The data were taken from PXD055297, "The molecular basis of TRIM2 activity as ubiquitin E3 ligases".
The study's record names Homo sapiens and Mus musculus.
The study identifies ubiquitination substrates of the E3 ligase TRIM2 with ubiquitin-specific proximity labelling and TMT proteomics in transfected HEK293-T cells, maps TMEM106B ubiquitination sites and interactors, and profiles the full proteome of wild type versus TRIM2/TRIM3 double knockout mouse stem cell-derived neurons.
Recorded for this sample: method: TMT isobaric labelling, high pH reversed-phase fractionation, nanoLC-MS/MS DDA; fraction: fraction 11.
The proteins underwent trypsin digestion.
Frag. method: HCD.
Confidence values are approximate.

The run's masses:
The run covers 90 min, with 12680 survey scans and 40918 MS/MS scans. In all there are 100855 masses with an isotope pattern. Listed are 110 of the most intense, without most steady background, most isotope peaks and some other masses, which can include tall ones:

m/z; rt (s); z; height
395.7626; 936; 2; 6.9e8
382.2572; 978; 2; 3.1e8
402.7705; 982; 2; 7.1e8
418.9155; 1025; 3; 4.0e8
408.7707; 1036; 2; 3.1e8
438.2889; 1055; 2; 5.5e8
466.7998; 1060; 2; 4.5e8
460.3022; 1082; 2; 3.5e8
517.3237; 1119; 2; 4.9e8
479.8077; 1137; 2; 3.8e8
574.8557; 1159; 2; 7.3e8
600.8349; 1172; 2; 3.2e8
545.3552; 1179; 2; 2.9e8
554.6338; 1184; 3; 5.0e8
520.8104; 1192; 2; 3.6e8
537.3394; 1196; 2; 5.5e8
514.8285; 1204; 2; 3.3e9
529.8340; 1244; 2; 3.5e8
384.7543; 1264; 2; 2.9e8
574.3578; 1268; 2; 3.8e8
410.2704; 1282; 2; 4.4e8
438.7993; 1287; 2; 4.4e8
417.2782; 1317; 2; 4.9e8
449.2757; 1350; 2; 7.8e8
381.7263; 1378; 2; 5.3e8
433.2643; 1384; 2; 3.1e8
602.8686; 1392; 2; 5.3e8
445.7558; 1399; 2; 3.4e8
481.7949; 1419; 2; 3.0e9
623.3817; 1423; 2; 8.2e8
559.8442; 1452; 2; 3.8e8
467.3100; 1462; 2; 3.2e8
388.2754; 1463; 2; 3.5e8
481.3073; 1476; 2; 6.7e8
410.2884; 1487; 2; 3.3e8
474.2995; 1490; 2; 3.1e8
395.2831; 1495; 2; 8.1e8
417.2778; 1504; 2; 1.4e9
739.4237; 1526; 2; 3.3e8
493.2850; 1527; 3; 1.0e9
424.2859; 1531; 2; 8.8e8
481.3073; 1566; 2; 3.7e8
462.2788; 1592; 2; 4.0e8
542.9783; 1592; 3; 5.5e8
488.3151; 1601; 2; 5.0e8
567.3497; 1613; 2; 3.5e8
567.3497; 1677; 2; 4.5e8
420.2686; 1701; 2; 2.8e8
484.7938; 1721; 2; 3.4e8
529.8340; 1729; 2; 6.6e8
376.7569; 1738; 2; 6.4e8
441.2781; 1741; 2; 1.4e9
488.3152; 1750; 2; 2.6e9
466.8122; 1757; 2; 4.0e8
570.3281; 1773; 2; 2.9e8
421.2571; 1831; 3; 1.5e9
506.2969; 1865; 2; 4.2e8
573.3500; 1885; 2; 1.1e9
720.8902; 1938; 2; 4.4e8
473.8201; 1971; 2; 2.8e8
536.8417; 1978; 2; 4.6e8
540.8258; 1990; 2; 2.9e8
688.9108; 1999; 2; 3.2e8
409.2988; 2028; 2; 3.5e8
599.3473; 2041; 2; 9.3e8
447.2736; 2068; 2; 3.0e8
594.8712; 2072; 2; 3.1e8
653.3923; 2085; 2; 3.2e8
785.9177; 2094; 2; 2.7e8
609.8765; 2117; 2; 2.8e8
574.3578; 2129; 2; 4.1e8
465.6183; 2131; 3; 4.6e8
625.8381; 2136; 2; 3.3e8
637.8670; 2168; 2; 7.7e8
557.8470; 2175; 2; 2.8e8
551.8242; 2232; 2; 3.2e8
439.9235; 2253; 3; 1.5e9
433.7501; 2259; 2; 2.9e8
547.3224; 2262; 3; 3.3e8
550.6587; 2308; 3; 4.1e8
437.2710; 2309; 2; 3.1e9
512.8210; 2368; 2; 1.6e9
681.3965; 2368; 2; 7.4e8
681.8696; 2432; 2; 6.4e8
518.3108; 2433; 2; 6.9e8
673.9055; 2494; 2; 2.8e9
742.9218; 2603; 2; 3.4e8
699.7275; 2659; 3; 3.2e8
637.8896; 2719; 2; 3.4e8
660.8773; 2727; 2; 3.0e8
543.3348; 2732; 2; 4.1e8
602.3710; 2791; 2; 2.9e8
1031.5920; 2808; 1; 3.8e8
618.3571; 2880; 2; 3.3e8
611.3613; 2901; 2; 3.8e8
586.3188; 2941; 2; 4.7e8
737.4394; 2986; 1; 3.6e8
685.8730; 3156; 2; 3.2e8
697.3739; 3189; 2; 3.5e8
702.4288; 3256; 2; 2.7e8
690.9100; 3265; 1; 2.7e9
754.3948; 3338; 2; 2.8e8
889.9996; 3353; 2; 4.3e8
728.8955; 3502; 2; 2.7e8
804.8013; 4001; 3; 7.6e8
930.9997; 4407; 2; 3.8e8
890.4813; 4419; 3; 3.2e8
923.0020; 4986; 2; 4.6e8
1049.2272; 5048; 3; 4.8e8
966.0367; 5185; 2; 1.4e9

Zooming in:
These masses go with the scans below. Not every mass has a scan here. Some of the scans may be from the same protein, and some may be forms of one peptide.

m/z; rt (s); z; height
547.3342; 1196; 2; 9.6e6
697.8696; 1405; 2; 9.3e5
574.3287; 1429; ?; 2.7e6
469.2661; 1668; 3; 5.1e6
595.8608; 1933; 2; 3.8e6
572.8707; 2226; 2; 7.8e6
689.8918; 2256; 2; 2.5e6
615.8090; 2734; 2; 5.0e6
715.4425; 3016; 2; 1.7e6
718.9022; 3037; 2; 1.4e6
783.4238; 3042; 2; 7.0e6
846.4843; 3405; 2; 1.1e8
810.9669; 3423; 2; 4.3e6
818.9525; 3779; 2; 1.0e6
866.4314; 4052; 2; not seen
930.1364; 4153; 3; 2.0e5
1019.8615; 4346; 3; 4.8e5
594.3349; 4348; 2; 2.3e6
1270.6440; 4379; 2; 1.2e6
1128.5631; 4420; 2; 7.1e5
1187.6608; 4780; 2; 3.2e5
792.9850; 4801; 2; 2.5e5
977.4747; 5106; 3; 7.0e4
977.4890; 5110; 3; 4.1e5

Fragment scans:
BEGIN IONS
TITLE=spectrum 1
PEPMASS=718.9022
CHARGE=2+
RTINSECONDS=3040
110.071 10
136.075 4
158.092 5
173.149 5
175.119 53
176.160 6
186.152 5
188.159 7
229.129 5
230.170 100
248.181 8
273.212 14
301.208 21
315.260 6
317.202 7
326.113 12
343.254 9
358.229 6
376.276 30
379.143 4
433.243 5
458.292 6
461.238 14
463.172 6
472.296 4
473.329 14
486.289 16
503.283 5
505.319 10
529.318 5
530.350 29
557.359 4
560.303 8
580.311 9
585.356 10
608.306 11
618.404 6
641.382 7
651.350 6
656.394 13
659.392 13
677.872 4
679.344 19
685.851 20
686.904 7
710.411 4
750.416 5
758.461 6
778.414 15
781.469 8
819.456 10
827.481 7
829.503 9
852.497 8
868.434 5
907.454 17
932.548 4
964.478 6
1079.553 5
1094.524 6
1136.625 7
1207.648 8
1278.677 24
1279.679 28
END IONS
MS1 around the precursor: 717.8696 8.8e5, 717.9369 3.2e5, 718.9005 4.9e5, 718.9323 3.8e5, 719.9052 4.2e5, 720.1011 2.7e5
Peak identities: 230.170: intact tag, 273.212: a(1), 301.208: b(1), 376.276: y(1), 379.143: int(C[Carbamidomethyl]FA), 433.243: a(2), 461.238: b(2), 473.329: y(2), 530.350: y(3), 580.311: a(3), 608.306: b(3), 641.382: y(4)-18, 651.350: a(4), 659.392: y(4), 679.344: b(4), 750.416: a(5), 758.461: y(5), 778.414: b(5), 829.503: y(6), 907.454: b(6), 964.478: b(7)
Peptide: [TMT6plex]-AC[Carbamidomethyl]FAVEGPK[TMT6plex] (prob. 99%)

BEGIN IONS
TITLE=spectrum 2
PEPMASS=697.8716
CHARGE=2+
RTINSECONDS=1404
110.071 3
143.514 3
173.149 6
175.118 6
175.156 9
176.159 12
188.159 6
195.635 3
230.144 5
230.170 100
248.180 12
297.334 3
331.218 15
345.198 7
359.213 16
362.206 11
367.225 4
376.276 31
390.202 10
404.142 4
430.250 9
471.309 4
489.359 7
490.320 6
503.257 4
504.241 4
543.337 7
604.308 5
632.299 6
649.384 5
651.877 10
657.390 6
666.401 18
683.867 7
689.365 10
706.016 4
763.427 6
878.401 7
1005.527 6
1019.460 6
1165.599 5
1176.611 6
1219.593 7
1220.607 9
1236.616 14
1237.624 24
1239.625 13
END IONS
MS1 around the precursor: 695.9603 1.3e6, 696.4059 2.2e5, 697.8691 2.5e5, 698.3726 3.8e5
Peak identities: 230.170: intact tag, 362.206: a(1), 376.276: y(1), 390.202: b(1), 489.359: y(2), 504.241: b(2), 604.308: a(3), 632.299: b(3), 649.384: y(3), 689.365: parent-17^2, 763.427: y(4), 1005.527: y(6), 1019.460: b(6)
Peptide: [TMT6plex]-C[Carbamidomethyl]NQNC[Carbamidomethyl]LK[TMT6plex] (prob. 90%)

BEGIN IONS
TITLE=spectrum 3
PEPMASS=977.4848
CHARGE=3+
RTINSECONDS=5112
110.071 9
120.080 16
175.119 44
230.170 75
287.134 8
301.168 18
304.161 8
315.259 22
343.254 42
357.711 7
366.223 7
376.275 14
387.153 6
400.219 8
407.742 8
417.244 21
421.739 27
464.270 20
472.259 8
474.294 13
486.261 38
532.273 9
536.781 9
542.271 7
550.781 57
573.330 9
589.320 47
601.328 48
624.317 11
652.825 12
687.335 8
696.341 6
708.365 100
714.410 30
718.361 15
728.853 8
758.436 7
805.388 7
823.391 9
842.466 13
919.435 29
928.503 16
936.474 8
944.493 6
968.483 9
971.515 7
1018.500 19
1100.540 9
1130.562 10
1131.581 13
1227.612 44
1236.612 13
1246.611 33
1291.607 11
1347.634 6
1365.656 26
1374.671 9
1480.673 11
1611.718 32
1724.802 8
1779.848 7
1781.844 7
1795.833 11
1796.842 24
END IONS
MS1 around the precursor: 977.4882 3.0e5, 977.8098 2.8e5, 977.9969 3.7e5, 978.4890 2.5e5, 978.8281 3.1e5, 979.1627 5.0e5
Peak identities: 110.071: imm H, 120.080: imm F, 175.119: y(1), 230.170: intact tag, 287.134: y(2)-17, 301.168: b(3)^2, 304.161: y(2), 357.711: b(4)^2, 387.153: int(QEE), 400.219: y(3)-17, 417.244: y(3), 421.739: b(5)^2, 464.270: b(2), 486.261: b(6)^2, 532.273: y(4), 542.271: b(7)-17^2, 550.781: b(7)^2, 573.330: a(3), 601.328: b(3), 624.317: b(8)^2, 652.825: b(9)^2, 687.335: b(10)-18^2, 696.341: b(10)^2, 714.410: b(4), 758.436: y(6), 842.466: b(5), 928.503: y(8)-64, 971.515: b(6), 1130.562: y(10)-64, 1227.612: y(11)-64, 1291.607: y(11)
Peptide: [TMT6plex]-AYHLQEEFGSTFPSDSM[Oxidation]LLDLER (prob. 90%)

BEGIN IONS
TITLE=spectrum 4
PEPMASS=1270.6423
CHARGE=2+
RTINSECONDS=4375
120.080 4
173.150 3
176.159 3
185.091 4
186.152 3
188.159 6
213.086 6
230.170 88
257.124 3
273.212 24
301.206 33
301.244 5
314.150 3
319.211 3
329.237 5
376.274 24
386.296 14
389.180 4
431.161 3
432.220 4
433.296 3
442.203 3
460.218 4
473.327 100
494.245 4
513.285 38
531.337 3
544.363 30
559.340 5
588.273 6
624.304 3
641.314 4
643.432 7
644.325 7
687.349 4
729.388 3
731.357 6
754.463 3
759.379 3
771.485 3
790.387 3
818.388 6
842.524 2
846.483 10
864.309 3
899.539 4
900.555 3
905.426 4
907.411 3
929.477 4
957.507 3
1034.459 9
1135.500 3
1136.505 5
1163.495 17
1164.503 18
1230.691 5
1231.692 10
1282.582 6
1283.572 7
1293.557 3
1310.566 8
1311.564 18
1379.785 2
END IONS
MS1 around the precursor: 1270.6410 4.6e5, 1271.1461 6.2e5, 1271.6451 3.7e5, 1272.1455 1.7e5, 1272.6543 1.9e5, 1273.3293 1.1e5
Peak identities: 120.080: imm F, 185.091: int(PS), 213.086: int(PD), 230.170: intact tag, 257.124: int(GAQ), 273.212: a(1), 301.206: b(1), 376.274: y(1), 389.180: int(PSFG), 431.161: int(PDMS), 460.218: int(PSFGA), 473.327: y(2), 513.285: b(3), 544.363: y(3), 588.273: int(PSFGAQ), 643.432: y(4), 644.325: b(4), 731.357: b(5), 754.463: y(5)-17, 771.485: y(5), 818.388: b(6), 842.524: y(6), 899.539: y(7), 905.426: b(7), 1034.459: b(8), 1163.495: b(9), 1164.503: b(9) isotope, 1230.691: y(10), 1282.582: a(10), 1310.566: b(10)
Peptide: [TMT6plex]-APDMSSSEEFPSFGAQVAPK[TMT6plex] (prob. 99%)

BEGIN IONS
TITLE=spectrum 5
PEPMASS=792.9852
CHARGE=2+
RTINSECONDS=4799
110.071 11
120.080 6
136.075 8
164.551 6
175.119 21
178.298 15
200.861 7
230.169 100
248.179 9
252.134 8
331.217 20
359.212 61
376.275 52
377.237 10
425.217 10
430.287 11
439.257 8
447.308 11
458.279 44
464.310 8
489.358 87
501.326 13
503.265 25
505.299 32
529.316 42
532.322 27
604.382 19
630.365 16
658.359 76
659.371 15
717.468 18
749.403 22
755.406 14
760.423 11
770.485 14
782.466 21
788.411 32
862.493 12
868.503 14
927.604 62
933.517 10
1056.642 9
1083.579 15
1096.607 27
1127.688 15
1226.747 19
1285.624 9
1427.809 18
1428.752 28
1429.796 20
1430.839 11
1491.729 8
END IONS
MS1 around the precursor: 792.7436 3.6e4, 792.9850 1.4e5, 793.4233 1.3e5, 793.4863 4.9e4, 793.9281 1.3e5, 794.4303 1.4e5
Peak identities: 230.169: intact tag, 331.217: a(1), 359.212: b(1), 376.275: y(1), 430.287: a(2), 439.257: int(PLLD), 458.279: b(2), 464.310: y(6)^2, 489.358: y(2), 501.326: a(3), 529.316: b(3), 604.382: y(3), 630.365: a(4), 658.359: b(4), 717.468: y(4), 755.406: b(5), 868.503: b(6), 927.604: y(6), 1056.642: y(7), 1096.607: b(8), 1127.688: y(8), 1226.747: y(9)
Peptide: [TMT6plex]-EVAEPLLDLK[TMT6plex] (prob. 99%)

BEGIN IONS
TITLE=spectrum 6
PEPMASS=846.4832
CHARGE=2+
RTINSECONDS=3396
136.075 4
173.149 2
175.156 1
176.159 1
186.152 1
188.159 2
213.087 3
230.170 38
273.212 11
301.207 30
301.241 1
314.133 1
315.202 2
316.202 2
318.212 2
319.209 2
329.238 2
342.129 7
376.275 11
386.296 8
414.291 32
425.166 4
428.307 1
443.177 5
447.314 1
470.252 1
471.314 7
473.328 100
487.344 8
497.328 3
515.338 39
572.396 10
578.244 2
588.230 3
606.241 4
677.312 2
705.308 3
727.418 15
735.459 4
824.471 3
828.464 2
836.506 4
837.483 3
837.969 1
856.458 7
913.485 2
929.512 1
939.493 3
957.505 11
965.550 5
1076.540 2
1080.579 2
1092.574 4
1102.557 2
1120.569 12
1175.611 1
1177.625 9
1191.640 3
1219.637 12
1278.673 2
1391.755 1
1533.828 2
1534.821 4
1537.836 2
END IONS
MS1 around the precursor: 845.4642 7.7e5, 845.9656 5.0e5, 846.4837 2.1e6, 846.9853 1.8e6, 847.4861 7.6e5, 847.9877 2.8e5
Peak identities: 136.075: imm Y, 213.087: int(PD), 230.170: intact tag, 273.212: a(1), 301.207: b(1), 314.133: int(TPD), 342.129: int(PDE), 376.275: y(1), 386.296: a(2), 414.291: b(2), 443.177: int(TPDE), 473.328: y(2), 487.344: a(3), 497.328: b(3)-18, 515.338: b(3), 572.396: y(3), 606.241: int(PDETY), 705.308: int(PDETYV), 727.418: b(5), 735.459: y(4), 828.464: a(6), 836.506: y(5), 837.483: parent-18^2, 837.969: parent-17^2, 856.458: b(6), 929.512: a(7), 939.493: b(7)-18, 957.505: b(7), 965.550: y(6), 1080.579: y(7), 1092.574: a(8), 1102.557: b(8)-18, 1120.569: b(8), 1177.625: y(8), 1191.640: a(9), 1219.637: b(9), 1278.673: y(9), 1391.755: y(10)
Peptide: [TMT6plex]-ALTPDETYVPK[TMT6plex] (prob. 99%)

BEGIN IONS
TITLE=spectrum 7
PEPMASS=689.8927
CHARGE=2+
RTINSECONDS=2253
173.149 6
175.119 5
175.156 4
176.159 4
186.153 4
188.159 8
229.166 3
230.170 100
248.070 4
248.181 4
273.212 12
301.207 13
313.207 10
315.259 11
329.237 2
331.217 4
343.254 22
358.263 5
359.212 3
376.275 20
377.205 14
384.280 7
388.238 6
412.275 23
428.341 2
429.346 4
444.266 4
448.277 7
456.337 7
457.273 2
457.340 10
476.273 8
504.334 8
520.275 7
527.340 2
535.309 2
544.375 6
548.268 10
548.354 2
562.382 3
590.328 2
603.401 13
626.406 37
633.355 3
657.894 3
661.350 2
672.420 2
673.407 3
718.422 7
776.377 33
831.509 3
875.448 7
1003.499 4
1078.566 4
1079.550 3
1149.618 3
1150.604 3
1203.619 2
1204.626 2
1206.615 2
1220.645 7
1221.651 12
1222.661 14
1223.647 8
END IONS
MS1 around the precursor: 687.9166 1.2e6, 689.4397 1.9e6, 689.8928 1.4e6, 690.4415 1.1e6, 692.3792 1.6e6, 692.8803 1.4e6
Peak identities: 230.170: intact tag, 273.212: a(1), 301.207: b(1), 358.263: y(1)-18, 376.275: y(1), 388.238: b(2), 504.334: y(2), 520.275: a(3), 548.268: b(3), 603.401: y(3), 633.355: a(4), 661.350: b(4), 718.422: y(4), 776.377: b(5), 831.509: y(5), 875.448: b(6), 1003.499: b(7), 1078.566: y(7)
Peptide: [TMT6plex]-ASC[Carbamidomethyl]IDVQK[TMT6plex] (prob. 99%)

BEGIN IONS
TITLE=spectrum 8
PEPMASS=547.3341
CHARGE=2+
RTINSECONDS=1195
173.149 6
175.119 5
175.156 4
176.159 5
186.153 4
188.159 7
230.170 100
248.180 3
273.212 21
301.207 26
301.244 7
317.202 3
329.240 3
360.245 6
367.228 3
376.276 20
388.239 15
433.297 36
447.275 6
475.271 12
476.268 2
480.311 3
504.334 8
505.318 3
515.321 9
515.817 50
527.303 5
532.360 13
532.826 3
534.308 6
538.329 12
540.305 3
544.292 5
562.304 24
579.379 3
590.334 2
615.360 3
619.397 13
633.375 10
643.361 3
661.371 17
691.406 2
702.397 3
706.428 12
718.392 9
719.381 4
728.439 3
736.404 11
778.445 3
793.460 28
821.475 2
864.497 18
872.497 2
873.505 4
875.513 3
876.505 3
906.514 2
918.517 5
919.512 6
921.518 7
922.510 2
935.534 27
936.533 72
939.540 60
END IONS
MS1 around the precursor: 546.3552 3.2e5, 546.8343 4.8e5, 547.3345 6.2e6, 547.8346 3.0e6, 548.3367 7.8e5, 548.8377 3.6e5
Peak identities: 230.170: intact tag, 273.212: a(1), 301.207: b(1), 360.245: a(2), 376.276: y(1), 388.239: b(2), 433.297: y(2), 447.275: a(3), 475.271: b(3), 532.360: y(3), 534.308: a(4), 538.329: parent-18^2, 544.292: b(4)-18, 562.304: b(4), 619.397: y(4), 633.375: a(5), 643.361: b(5)-18, 661.371: b(5), 706.428: y(5), 718.392: b(6), 793.460: y(6)
Peptide: [TMT6plex]-ASSSVGK[TMT6plex] (prob. 99%)

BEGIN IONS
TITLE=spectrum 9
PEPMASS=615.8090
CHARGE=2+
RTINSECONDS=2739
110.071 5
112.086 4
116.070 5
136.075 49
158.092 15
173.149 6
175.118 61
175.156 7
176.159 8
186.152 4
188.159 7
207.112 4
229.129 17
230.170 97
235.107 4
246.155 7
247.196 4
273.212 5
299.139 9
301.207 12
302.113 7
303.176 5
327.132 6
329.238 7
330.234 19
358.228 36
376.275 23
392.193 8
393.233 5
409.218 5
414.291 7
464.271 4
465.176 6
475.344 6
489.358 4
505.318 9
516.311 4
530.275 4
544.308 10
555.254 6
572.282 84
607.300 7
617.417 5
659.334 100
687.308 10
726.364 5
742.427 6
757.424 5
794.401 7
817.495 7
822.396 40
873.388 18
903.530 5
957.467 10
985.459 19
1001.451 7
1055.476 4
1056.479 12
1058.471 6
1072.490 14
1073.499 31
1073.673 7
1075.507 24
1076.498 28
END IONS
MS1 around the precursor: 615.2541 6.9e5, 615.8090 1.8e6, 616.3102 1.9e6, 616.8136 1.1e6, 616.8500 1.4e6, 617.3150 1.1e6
Peak identities: 112.086: imm R-17, 136.075: imm Y, 158.092: y(1)-17, 175.118: y(1), 207.112: int(YA-28), 229.129: y(2)-17, 230.170: intact tag, 235.107: int(YA), 246.155: y(2), 299.139: int(YY-28), 302.113: int(WD), 327.132: int(YY), 330.234: a(1), 358.228: b(1), 392.193: y(3)-17, 409.218: y(3), 465.176: int(WDY), 516.311: a(2), 544.308: b(2), 555.254: y(4)-17, 572.282: y(4), 607.300: parent-17^2, 659.334: b(3), 687.308: y(5), 794.401: a(4), 822.396: b(4), 873.388: y(6), 957.467: a(5), 985.459: b(5)
Peptide: [TMT6plex]-QWDYYAR (prob. 99%)

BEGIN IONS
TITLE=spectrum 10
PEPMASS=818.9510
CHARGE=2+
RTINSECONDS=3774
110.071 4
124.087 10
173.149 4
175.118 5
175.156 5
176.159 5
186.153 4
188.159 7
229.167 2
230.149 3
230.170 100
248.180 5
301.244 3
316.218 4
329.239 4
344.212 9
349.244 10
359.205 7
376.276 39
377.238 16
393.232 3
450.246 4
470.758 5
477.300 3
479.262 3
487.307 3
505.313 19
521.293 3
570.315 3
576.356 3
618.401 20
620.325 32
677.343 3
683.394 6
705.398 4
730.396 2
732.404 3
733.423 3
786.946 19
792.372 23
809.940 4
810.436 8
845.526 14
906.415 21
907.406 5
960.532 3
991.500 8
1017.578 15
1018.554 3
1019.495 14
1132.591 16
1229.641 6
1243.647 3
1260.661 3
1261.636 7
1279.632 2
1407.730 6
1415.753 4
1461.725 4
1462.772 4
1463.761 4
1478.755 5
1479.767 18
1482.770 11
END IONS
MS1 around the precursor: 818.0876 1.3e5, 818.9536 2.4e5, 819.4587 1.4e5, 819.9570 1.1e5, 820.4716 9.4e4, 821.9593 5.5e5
Peak identities: 230.170: intact tag, 349.244: a(1), 376.276: y(1), 377.238: b(1), 477.300: a(2), 487.307: y(2)-18, 505.313: y(2), 618.401: y(3), 620.325: b(3), 677.343: b(4), 792.372: b(5), 809.940: parent-18^2, 810.436: parent-17^2, 845.526: y(5), 906.415: b(6), 991.500: a(7), 1017.578: y(7), 1019.495: b(7), 1132.591: b(8), 1243.647: y(9)-17, 1260.661: y(9), 1261.636: b(9)
Peptide: [TMT6plex]-FQDGDNILEK[TMT6plex] (prob. 99%)

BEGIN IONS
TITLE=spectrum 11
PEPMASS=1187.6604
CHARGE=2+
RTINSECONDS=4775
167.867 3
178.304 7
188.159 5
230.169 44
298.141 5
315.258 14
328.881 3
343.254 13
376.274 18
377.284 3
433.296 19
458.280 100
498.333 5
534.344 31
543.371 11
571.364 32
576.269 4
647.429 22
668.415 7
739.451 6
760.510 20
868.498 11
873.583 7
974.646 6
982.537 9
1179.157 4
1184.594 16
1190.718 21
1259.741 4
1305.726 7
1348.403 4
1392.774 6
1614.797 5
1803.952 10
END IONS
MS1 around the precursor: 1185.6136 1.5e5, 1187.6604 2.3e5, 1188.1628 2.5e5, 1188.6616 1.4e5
Peak identities: 230.169: intact tag, 298.141: int(PAE), 315.258: a(1), 343.254: b(1), 376.274: y(1), 433.296: y(2), 458.280: b(2), 534.344: y(3), 543.371: a(3), 571.364: b(3), 647.429: y(4), 668.415: b(4), 739.451: b(5), 760.510: y(5), 868.498: b(6), 974.646: y(7), 982.537: b(7), 1184.594: b(9), 1190.718: y(9), 1392.774: y(11), 1614.797: b(13), 1803.952: y(15)
Peptide: [TMT6plex]-IDLPAENSN[Deamidated]SETIIITGK[TMT6plex] (prob. 99%)

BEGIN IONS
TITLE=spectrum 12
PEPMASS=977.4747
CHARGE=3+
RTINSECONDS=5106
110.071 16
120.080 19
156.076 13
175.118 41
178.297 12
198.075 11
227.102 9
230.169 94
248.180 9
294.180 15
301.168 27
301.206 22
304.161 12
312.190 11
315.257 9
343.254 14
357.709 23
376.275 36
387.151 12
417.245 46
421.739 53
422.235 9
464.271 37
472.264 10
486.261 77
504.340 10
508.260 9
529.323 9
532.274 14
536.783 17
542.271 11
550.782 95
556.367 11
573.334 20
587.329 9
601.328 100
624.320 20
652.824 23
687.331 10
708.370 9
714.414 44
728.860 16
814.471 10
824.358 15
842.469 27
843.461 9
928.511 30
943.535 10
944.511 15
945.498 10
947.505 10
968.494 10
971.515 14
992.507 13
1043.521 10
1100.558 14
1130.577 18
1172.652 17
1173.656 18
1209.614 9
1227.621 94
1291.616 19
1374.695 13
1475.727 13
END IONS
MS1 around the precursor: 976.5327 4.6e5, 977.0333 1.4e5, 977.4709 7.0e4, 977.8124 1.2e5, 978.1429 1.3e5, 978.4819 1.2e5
Same precursor as scan 3 and at about the same time. Recurring here: that scan's b(7)^2, b(8)^2, b(9)^2, y(1), y(2), y(3), y(4) and y(11).
Peak identities: 110.071: imm H, 120.080: imm F, 175.118: y(1), 230.169: intact tag, 301.168: b(3)^2, 301.206: b(1), 304.161: y(2), 357.709: b(4)^2, 387.151: int(QEE), 417.245: y(3), 421.739: b(5)^2, 464.271: b(2), 486.261: b(6)^2, 532.274: y(4), 542.271: b(7)-17^2, 550.782: b(7)^2, 573.334: a(3), 601.328: b(3), 624.320: b(8)^2, 652.824: b(9)^2, 687.331: b(10)-18^2, 714.414: b(4), 814.471: a(5), 842.469: b(5), 928.511: y(8)-64, 971.515: b(6), 992.507: y(8), 1100.558: b(7), 1227.621: y(11)-64, 1291.616: y(11), 1374.695: y(12)-64, 1475.727: y(13)-64
Peptide: [TMT6plex]-AYHLQEEFGSTFPSDSM[Oxidation]LLDLER (prob. 99%)

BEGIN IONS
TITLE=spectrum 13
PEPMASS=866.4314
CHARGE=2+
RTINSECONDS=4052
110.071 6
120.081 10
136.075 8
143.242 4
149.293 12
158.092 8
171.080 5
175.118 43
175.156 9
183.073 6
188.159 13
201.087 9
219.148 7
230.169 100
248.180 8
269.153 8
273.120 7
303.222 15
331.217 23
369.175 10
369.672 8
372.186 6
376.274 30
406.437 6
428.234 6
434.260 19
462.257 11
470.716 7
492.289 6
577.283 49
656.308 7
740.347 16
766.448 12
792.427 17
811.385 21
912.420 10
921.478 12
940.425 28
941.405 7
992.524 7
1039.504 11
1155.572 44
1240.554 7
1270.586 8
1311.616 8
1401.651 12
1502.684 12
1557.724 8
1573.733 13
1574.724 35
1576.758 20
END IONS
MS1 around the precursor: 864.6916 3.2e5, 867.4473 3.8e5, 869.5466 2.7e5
Peak identities: 120.081: imm F, 136.075: imm Y, 158.092: y(1)-17, 175.118: y(1), 201.087: int(AE), 230.169: intact tag, 273.120: int(SNA), 303.222: a(1), 331.217: b(1), 372.186: int(VSNA), 434.260: a(2), 462.257: b(2), 492.289: y(4), 577.283: b(3), 740.347: b(4), 792.427: y(7), 811.385: b(5), 921.478: y(8), 940.425: b(6), 992.524: y(9), 1039.504: b(7), 1155.572: y(10), 1240.554: b(9), 1270.586: y(11), 1311.616: b(10), 1401.651: y(12), 1557.724: b(12)
Peptide: [TMT6plex]-TMDYAEVSNAFVR (prob. 99%)

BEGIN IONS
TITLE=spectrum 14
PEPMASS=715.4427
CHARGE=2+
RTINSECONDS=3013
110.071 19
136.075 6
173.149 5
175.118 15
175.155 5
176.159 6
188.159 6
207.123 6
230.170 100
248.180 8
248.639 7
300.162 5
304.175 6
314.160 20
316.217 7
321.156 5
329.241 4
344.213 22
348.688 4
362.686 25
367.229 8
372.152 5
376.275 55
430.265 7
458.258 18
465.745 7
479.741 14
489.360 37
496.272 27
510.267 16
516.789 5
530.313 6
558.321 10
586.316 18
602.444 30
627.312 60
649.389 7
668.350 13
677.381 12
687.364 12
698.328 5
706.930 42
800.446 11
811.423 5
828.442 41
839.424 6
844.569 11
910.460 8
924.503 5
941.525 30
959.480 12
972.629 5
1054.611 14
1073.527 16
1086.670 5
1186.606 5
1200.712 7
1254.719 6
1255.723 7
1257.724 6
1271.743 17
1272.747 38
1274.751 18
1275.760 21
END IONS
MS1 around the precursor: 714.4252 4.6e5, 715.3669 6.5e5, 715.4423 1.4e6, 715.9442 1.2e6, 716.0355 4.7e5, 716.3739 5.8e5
Peak identities: 230.170: intact tag, 316.217: a(1), 344.213: b(1), 372.152: int(NQE), 376.275: y(1), 430.265: a(2), 458.258: b(2), 489.360: y(2), 558.321: a(3), 586.316: b(3), 602.444: y(3), 698.328: b(4)-17, 706.930: parent-17^2, 800.446: a(5), 811.423: b(5)-17, 828.442: b(5), 844.569: y(5), 924.503: b(6)-17, 941.525: b(6), 972.629: y(6), 1054.611: b(7), 1086.670: y(7)
Peptide: [TMT6plex]-NNQEIILK[TMT6plex] (prob. 99%)

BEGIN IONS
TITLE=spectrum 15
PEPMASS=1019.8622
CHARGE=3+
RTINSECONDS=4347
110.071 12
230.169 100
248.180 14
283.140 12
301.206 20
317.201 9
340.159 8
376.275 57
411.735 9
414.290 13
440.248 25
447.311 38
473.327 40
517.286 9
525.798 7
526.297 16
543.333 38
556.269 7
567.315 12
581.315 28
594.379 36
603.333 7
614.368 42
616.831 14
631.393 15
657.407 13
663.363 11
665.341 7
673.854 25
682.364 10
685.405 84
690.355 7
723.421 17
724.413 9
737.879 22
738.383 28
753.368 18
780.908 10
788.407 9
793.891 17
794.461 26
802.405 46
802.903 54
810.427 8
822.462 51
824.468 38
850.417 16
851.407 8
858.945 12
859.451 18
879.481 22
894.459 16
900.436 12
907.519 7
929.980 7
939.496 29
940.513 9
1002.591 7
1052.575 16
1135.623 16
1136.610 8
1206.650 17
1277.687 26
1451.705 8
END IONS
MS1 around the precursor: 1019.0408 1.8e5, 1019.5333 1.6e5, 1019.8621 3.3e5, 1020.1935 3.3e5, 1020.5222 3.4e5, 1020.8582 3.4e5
Peak identities: 110.071: imm H, 230.169: intact tag, 283.140: int(PGQ), 301.206: b(1), 340.159: int(GPGQ), 376.275: y(1), 411.735: b(6)^2, 414.290: b(2), 440.248: b(7)^2, 447.311: y(2), 517.286: b(9)^2, 543.333: b(3), 581.315: b(10)^2, 594.379: y(3), 614.368: b(4), 616.831: b(11)^2, 657.407: a(5), 665.341: b(12)-17^2, 673.854: b(12)^2, 685.405: b(5), 723.421: y(4), 737.879: b(13)^2, 738.383: b(13)^2 isotope, 793.891: b(14)-17^2, 802.405: b(14)^2, 802.903: b(14)^2 isotope, 822.462: b(6), 824.468: y(5), 858.945: b(15)^2, 859.451: b(15)^2 isotope, 879.481: b(7), 894.459: b(16)^2, 929.980: b(17)^2, 939.496: y(6), 1052.575: y(7), 1135.623: y(8)-64, 1206.650: y(9)-64, 1277.687: y(10)-64
Peptide: [TMT6plex]-ALEAAHGPGQANQEIAAM[Oxidation]IDTEFAK[TMT6plex] (prob. 99%)

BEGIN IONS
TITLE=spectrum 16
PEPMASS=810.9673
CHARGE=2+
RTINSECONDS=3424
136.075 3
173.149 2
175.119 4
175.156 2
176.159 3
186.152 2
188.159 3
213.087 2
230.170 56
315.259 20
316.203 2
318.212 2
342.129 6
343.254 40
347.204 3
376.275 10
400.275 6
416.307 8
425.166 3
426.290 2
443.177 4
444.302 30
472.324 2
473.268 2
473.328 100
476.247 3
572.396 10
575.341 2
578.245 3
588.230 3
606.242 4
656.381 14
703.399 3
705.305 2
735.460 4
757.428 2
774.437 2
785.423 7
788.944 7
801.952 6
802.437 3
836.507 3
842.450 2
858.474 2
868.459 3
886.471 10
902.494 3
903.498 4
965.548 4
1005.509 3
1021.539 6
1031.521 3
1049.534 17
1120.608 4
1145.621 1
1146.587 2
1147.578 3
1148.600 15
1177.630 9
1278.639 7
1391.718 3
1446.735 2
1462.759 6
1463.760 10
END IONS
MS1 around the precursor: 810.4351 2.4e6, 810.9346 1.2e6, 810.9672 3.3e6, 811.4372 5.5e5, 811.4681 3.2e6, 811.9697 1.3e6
Relative to scan 6, the neutral mass is about 71.03 Da lighter. Shared peaks include that scan's y(1), y(2), y(3), y(4), y(5), y(6) and y(8). Moved by the same mass: scan 6's b(2) to 343.254 (b(1) here), b(3) to 444.302 (b(2) here), b(5) to 656.381 (b(4) here), b(6) to 785.423 (b(5) here), b(7) to 886.471 (b(6) here).
Peak identities: 136.075: imm Y, 213.087: int(PD), 230.170: intact tag, 315.259: a(1), 342.129: int(PDE), 343.254: b(1), 376.275: y(1), 416.307: a(2), 426.290: b(2)-18, 443.177: int(TPDE), 444.302: b(2), 473.328: y(2), 572.396: y(3), 606.242: int(PDETY), 656.381: b(4), 705.305: int(PDETYV), 735.460: y(4), 757.428: a(5), 785.423: b(5), 836.507: y(5), 858.474: a(6), 868.459: b(6)-18, 886.471: b(6), 965.548: y(6), 1021.539: a(7), 1031.521: b(7)-18, 1049.534: b(7), 1120.608: a(8), 1148.600: b(8), 1177.630: y(8)
Peptide: [TMT6plex]-LTPDETYVPK[TMT6plex] (prob. 99%)

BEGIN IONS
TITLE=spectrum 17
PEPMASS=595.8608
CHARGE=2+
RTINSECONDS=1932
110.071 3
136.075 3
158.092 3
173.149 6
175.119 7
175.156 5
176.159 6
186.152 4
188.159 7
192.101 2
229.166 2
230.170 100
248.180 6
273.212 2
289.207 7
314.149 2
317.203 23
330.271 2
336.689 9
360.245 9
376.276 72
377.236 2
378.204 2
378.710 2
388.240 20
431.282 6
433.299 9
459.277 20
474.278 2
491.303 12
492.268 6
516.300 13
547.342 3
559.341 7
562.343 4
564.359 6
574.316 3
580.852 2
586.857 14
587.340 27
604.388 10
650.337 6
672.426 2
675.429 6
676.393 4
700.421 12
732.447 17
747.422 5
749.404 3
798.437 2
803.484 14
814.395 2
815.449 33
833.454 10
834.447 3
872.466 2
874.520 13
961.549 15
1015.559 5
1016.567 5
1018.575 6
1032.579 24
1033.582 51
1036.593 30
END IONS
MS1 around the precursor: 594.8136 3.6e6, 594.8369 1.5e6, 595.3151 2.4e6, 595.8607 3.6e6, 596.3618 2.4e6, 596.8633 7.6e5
Peak identities: 230.170: intact tag, 289.207: a(1), 317.203: b(1), 360.245: a(2), 376.276: y(1), 388.240: b(2), 431.282: a(3), 459.277: b(3), 474.278: y(2)-17, 491.303: y(2), 516.300: b(4), 559.341: a(5), 586.857: parent-18^2, 587.340: b(5), 604.388: y(3), 672.426: a(6), 675.429: y(4), 700.421: b(6), 732.447: y(5), 803.484: y(6), 815.449: b(7), 874.520: y(7)
Peptide: [TMT6plex]-SAAGALDK[TMT6plex] (prob. 99%)

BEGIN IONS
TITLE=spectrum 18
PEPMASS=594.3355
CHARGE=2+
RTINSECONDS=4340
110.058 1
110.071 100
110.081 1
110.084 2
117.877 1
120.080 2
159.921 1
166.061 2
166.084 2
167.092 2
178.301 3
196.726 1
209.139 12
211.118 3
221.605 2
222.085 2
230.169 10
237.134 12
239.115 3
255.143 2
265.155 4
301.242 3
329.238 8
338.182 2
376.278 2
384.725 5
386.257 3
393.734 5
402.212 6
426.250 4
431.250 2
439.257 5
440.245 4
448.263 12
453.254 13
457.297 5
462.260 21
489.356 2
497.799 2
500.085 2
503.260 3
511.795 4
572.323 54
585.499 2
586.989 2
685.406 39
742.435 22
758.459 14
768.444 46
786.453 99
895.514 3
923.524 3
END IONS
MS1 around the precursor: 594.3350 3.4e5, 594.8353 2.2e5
Peak identities: 110.071: imm H, 120.080: imm F, 166.084: y(1), 209.139: int(HV-28), 211.118: int(TH-28), 230.169: intact tag, 237.134: int(HV), 239.115: int(TH), 265.155: y(2), 301.242: a(1), 329.238: b(1), 338.182: int(THV), 386.257: b(2), 402.212: y(3), 453.254: b(7)-18^2, 457.297: b(3), 462.260: b(7)^2, 503.260: y(4), 511.795: b(8)^2, 572.323: b(4), 685.406: b(5), 758.459: a(6), 768.444: b(6)-18, 786.453: b(6)
Peptide: [TMT6plex]-VGADLTHVF (prob. 99%)

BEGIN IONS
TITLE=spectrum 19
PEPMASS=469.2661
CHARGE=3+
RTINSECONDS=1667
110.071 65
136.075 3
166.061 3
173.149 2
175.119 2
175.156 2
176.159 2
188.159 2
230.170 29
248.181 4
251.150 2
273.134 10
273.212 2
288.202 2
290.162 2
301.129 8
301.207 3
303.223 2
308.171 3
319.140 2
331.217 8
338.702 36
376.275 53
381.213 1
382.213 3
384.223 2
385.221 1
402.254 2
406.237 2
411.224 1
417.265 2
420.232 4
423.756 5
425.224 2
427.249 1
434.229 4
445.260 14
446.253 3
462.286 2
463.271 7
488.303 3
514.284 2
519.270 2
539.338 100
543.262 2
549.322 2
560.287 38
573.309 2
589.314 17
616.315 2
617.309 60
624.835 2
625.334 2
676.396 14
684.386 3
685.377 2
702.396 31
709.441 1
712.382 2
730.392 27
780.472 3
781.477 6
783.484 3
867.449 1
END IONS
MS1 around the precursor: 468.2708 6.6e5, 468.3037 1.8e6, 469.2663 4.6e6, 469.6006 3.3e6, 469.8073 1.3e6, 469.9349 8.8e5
Peak identities: 110.071: imm H, 136.075: imm Y, 230.170: intact tag, 251.150: int(IH), 273.134: int(HY-28), 301.129: int(HY), 303.223: a(1), 308.171: int(GIH), 331.217: b(1), 338.702: y(3)^2, 376.275: y(1), 417.265: a(2), 423.756: y(5)^2, 425.224: b(6)-18^2, 427.249: b(2)-18, 434.229: b(6)^2, 445.260: b(2), 539.338: y(2), 543.262: b(3)-17, 560.287: b(3), 589.314: a(4), 617.309: b(4), 676.396: y(3), 702.396: a(5), 712.382: b(5)-18, 730.392: b(5), 867.449: b(6)
Peptide: [TMT6plex]-TNN[Deamidated]GIHYK[TMT6plex] (prob. 99%)

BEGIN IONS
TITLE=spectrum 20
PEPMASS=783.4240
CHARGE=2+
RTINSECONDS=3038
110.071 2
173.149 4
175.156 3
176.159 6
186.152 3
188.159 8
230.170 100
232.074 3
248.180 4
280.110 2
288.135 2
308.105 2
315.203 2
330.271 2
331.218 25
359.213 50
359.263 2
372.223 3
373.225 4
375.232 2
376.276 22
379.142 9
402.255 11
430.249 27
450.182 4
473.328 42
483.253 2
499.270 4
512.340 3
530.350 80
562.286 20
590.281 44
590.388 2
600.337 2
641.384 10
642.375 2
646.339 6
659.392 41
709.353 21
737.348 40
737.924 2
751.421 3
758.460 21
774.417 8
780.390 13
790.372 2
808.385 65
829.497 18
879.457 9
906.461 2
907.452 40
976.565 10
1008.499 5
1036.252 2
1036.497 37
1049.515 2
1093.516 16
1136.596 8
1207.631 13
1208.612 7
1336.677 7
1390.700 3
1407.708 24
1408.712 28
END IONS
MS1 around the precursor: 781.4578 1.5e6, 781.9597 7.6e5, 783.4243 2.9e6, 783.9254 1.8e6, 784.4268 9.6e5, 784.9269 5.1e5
Compared with scan 1, the neutral mass is about 129.04 Da heavier. Shared peaks include scan 1's y(1), y(2), y(3), y(4), y(5) and y(6). Shifted by that mass: that scan's b(1) to 430.249 (b(2) here), b(2) to 590.281 (b(3) here), b(3) to 737.348 (b(4) here), b(4) to 808.385 (b(5) here), b(5) to 907.452 (b(6) here).
Peak identities: 230.170: intact tag, 232.074: int(AC[Carbamidomethyl]), 280.110: int(C[Carbamidomethyl]F-28), 308.105: int(C[Carbamidomethyl]F), 331.218: a(1), 359.213: b(1), 376.276: y(1), 379.142: int(AC[Carbamidomethyl]F), 402.255: a(2), 430.249: b(2), 450.182: int(AC[Carbamidomethyl]FA), 473.328: y(2), 512.340: y(3)-18, 530.350: y(3), 562.286: a(3), 590.281: b(3), 641.384: y(4)-18, 659.392: y(4), 709.353: a(4), 737.348: b(4), 758.460: y(5), 774.417: parent-18^2, 780.390: a(5), 790.372: b(5)-18, 808.385: b(5), 829.497: y(6), 879.457: a(6), 907.452: b(6), 976.565: y(7), 1008.499: a(7), 1036.497: b(7), 1093.516: b(8), 1136.596: y(8), 1207.631: y(9)
Peptide: [TMT6plex]-EAC[Carbamidomethyl]FAVEGPK[TMT6plex] (prob. 99%)

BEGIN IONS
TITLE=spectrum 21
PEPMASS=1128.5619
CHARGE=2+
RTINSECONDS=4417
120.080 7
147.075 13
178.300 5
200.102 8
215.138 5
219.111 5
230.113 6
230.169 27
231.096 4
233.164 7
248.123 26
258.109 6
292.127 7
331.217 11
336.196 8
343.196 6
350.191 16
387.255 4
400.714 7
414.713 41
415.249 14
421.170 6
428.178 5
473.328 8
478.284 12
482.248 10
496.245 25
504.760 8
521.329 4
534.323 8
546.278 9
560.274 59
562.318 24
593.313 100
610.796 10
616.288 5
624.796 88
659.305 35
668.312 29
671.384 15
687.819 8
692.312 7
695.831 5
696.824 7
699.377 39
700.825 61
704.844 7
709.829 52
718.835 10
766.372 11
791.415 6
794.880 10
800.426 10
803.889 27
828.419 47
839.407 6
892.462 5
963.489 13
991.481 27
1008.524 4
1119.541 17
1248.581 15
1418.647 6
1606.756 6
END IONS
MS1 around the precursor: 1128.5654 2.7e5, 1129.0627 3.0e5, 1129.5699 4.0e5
Peak identities: no assignments
Peptide: no confident match

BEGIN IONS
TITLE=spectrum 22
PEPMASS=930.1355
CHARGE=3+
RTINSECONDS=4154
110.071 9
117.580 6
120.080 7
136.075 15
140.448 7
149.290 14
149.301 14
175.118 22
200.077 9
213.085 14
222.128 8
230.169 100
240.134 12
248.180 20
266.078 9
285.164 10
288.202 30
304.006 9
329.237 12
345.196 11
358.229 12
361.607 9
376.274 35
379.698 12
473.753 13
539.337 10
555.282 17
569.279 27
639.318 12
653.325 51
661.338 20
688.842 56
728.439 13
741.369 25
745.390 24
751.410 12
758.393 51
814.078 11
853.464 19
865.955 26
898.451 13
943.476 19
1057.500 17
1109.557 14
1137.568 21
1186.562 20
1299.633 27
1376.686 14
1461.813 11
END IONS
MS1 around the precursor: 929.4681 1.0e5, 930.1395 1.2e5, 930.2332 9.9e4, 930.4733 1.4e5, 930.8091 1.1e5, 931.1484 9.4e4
Peak identities: 120.080: imm F, 136.075: imm Y, 175.118: y(1), 230.169: intact tag, 240.134: int(PAA), 285.164: y(2)-18, 345.196: b(1), 379.698: y(6)^2, 569.279: b(8)^2, 653.325: b(10)^2, 661.338: y(5), 688.842: b(11)^2, 741.369: y(6)-17, 745.390: b(12)^2, 758.393: y(6), 943.476: y(8), 1057.500: y(9), 1109.557: a(8), 1137.568: b(8), 1186.562: y(10), 1299.633: y(11), 1376.686: b(11)
Peptide: [TMT6plex]-DRPSSAMYPAAILENGQPPNFQR (prob. 99%)

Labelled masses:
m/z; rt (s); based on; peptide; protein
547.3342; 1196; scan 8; [TMT6plex]-ASSSVGK[TMT6plex]; Fip1l1
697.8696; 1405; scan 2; [TMT6plex]-C[Carbamidomethyl]NQNC[Carbamidomethyl]LK[TMT6plex]; Ebf3 (or a close relative)
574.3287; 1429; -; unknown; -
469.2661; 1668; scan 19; [TMT6plex]-TNN[Deamidated]GIHYK[TMT6plex]; Ebf3
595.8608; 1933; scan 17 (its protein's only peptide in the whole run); [TMT6plex]-SAAGALDK[TMT6plex]; Lrrc8c (rests on one peptide)
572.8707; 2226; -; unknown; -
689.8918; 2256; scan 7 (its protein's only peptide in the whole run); [TMT6plex]-ASC[Carbamidomethyl]IDVQK[TMT6plex]; Kif4 (rests on one peptide)
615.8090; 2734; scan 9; [TMT6plex]-QWDYYAR; Fip1l1
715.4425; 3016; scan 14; [TMT6plex]-NNQEIILK[TMT6plex]; Ebf3 (or a close relative)
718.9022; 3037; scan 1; [TMT6plex]-AC[Carbamidomethyl]FAVEGPK[TMT6plex]; ALB of Bos taurus, a contaminant
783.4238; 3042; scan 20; [TMT6plex]-EAC[Carbamidomethyl]FAVEGPK[TMT6plex]; ALB of Bos taurus, a contaminant
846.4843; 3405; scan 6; [TMT6plex]-ALTPDETYVPK[TMT6plex]; ALB of Bos taurus, a contaminant
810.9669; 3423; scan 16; [TMT6plex]-LTPDETYVPK[TMT6plex]; ALB of Bos taurus, a contaminant
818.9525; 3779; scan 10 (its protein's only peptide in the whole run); [TMT6plex]-FQDGDNILEK[TMT6plex]; Fem1b (rests on one peptide)
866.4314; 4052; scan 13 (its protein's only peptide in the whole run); [TMT6plex]-TMDYAEVSNAFVR; Polr3c (rests on one peptide)
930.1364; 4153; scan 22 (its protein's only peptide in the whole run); [TMT6plex]-DRPSSAMYPAAILENGQPPNFQR; DOCK3 (rests on one peptide)
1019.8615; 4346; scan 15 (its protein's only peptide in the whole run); [TMT6plex]-ALEAAHGPGQANQEIAAM[Oxidation]IDTEFAK[TMT6plex]; Tab1 (rests on one peptide)
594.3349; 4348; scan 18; [TMT6plex]-VGADLTHVF; Naxd
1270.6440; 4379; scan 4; [TMT6plex]-APDMSSSEEFPSFGAQVAPK[TMT6plex]; Hdlbp
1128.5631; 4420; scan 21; unknown; -
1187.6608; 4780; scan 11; [TMT6plex]-IDLPAENSN[Deamidated]SETIIITGK[TMT6plex]; Hdlbp
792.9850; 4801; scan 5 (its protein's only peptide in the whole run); [TMT6plex]-EVAEPLLDLK[TMT6plex]; Fhod3 (rests on one peptide)
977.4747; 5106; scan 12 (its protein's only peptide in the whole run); [TMT6plex]-AYHLQEEFGSTFPSDSM[Oxidation]LLDLER; Miga2 (rests on one peptide)
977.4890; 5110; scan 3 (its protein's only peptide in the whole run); [TMT6plex]-AYHLQEEFGSTFPSDSM[Oxidation]LLDLER; Miga2 (rests on one peptide)

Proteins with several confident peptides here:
- Scans 1, 6, 16 and 20: 4 peptides of Albumin (ALB, P02769, Bos taurus), a common contaminant. These scans cover residues 513-523 and 588-597 of its 607 residues.
- Scans 2, 14 and 19: 3 peptides of Transcription factor COE3 (Ebf3, O08791). These scans cover residues 104-111, 194-200 and 396-403 of its 596 residues. 2 of the peptides could also come from a close relative.
- Scans 4 and 11: 2 peptides of Vigilin (Hdlbp, Q8VDJ3). These scans cover residues 615-632 and 1241-1260 of its 1268 residues.
- Scans 8 and 9: 2 peptides of Pre-mRNA 3'-end-processing factor FIP1 (Fip1l1, Q9D824). These scans cover residues 264-270 and 435-441 of its 581 residues.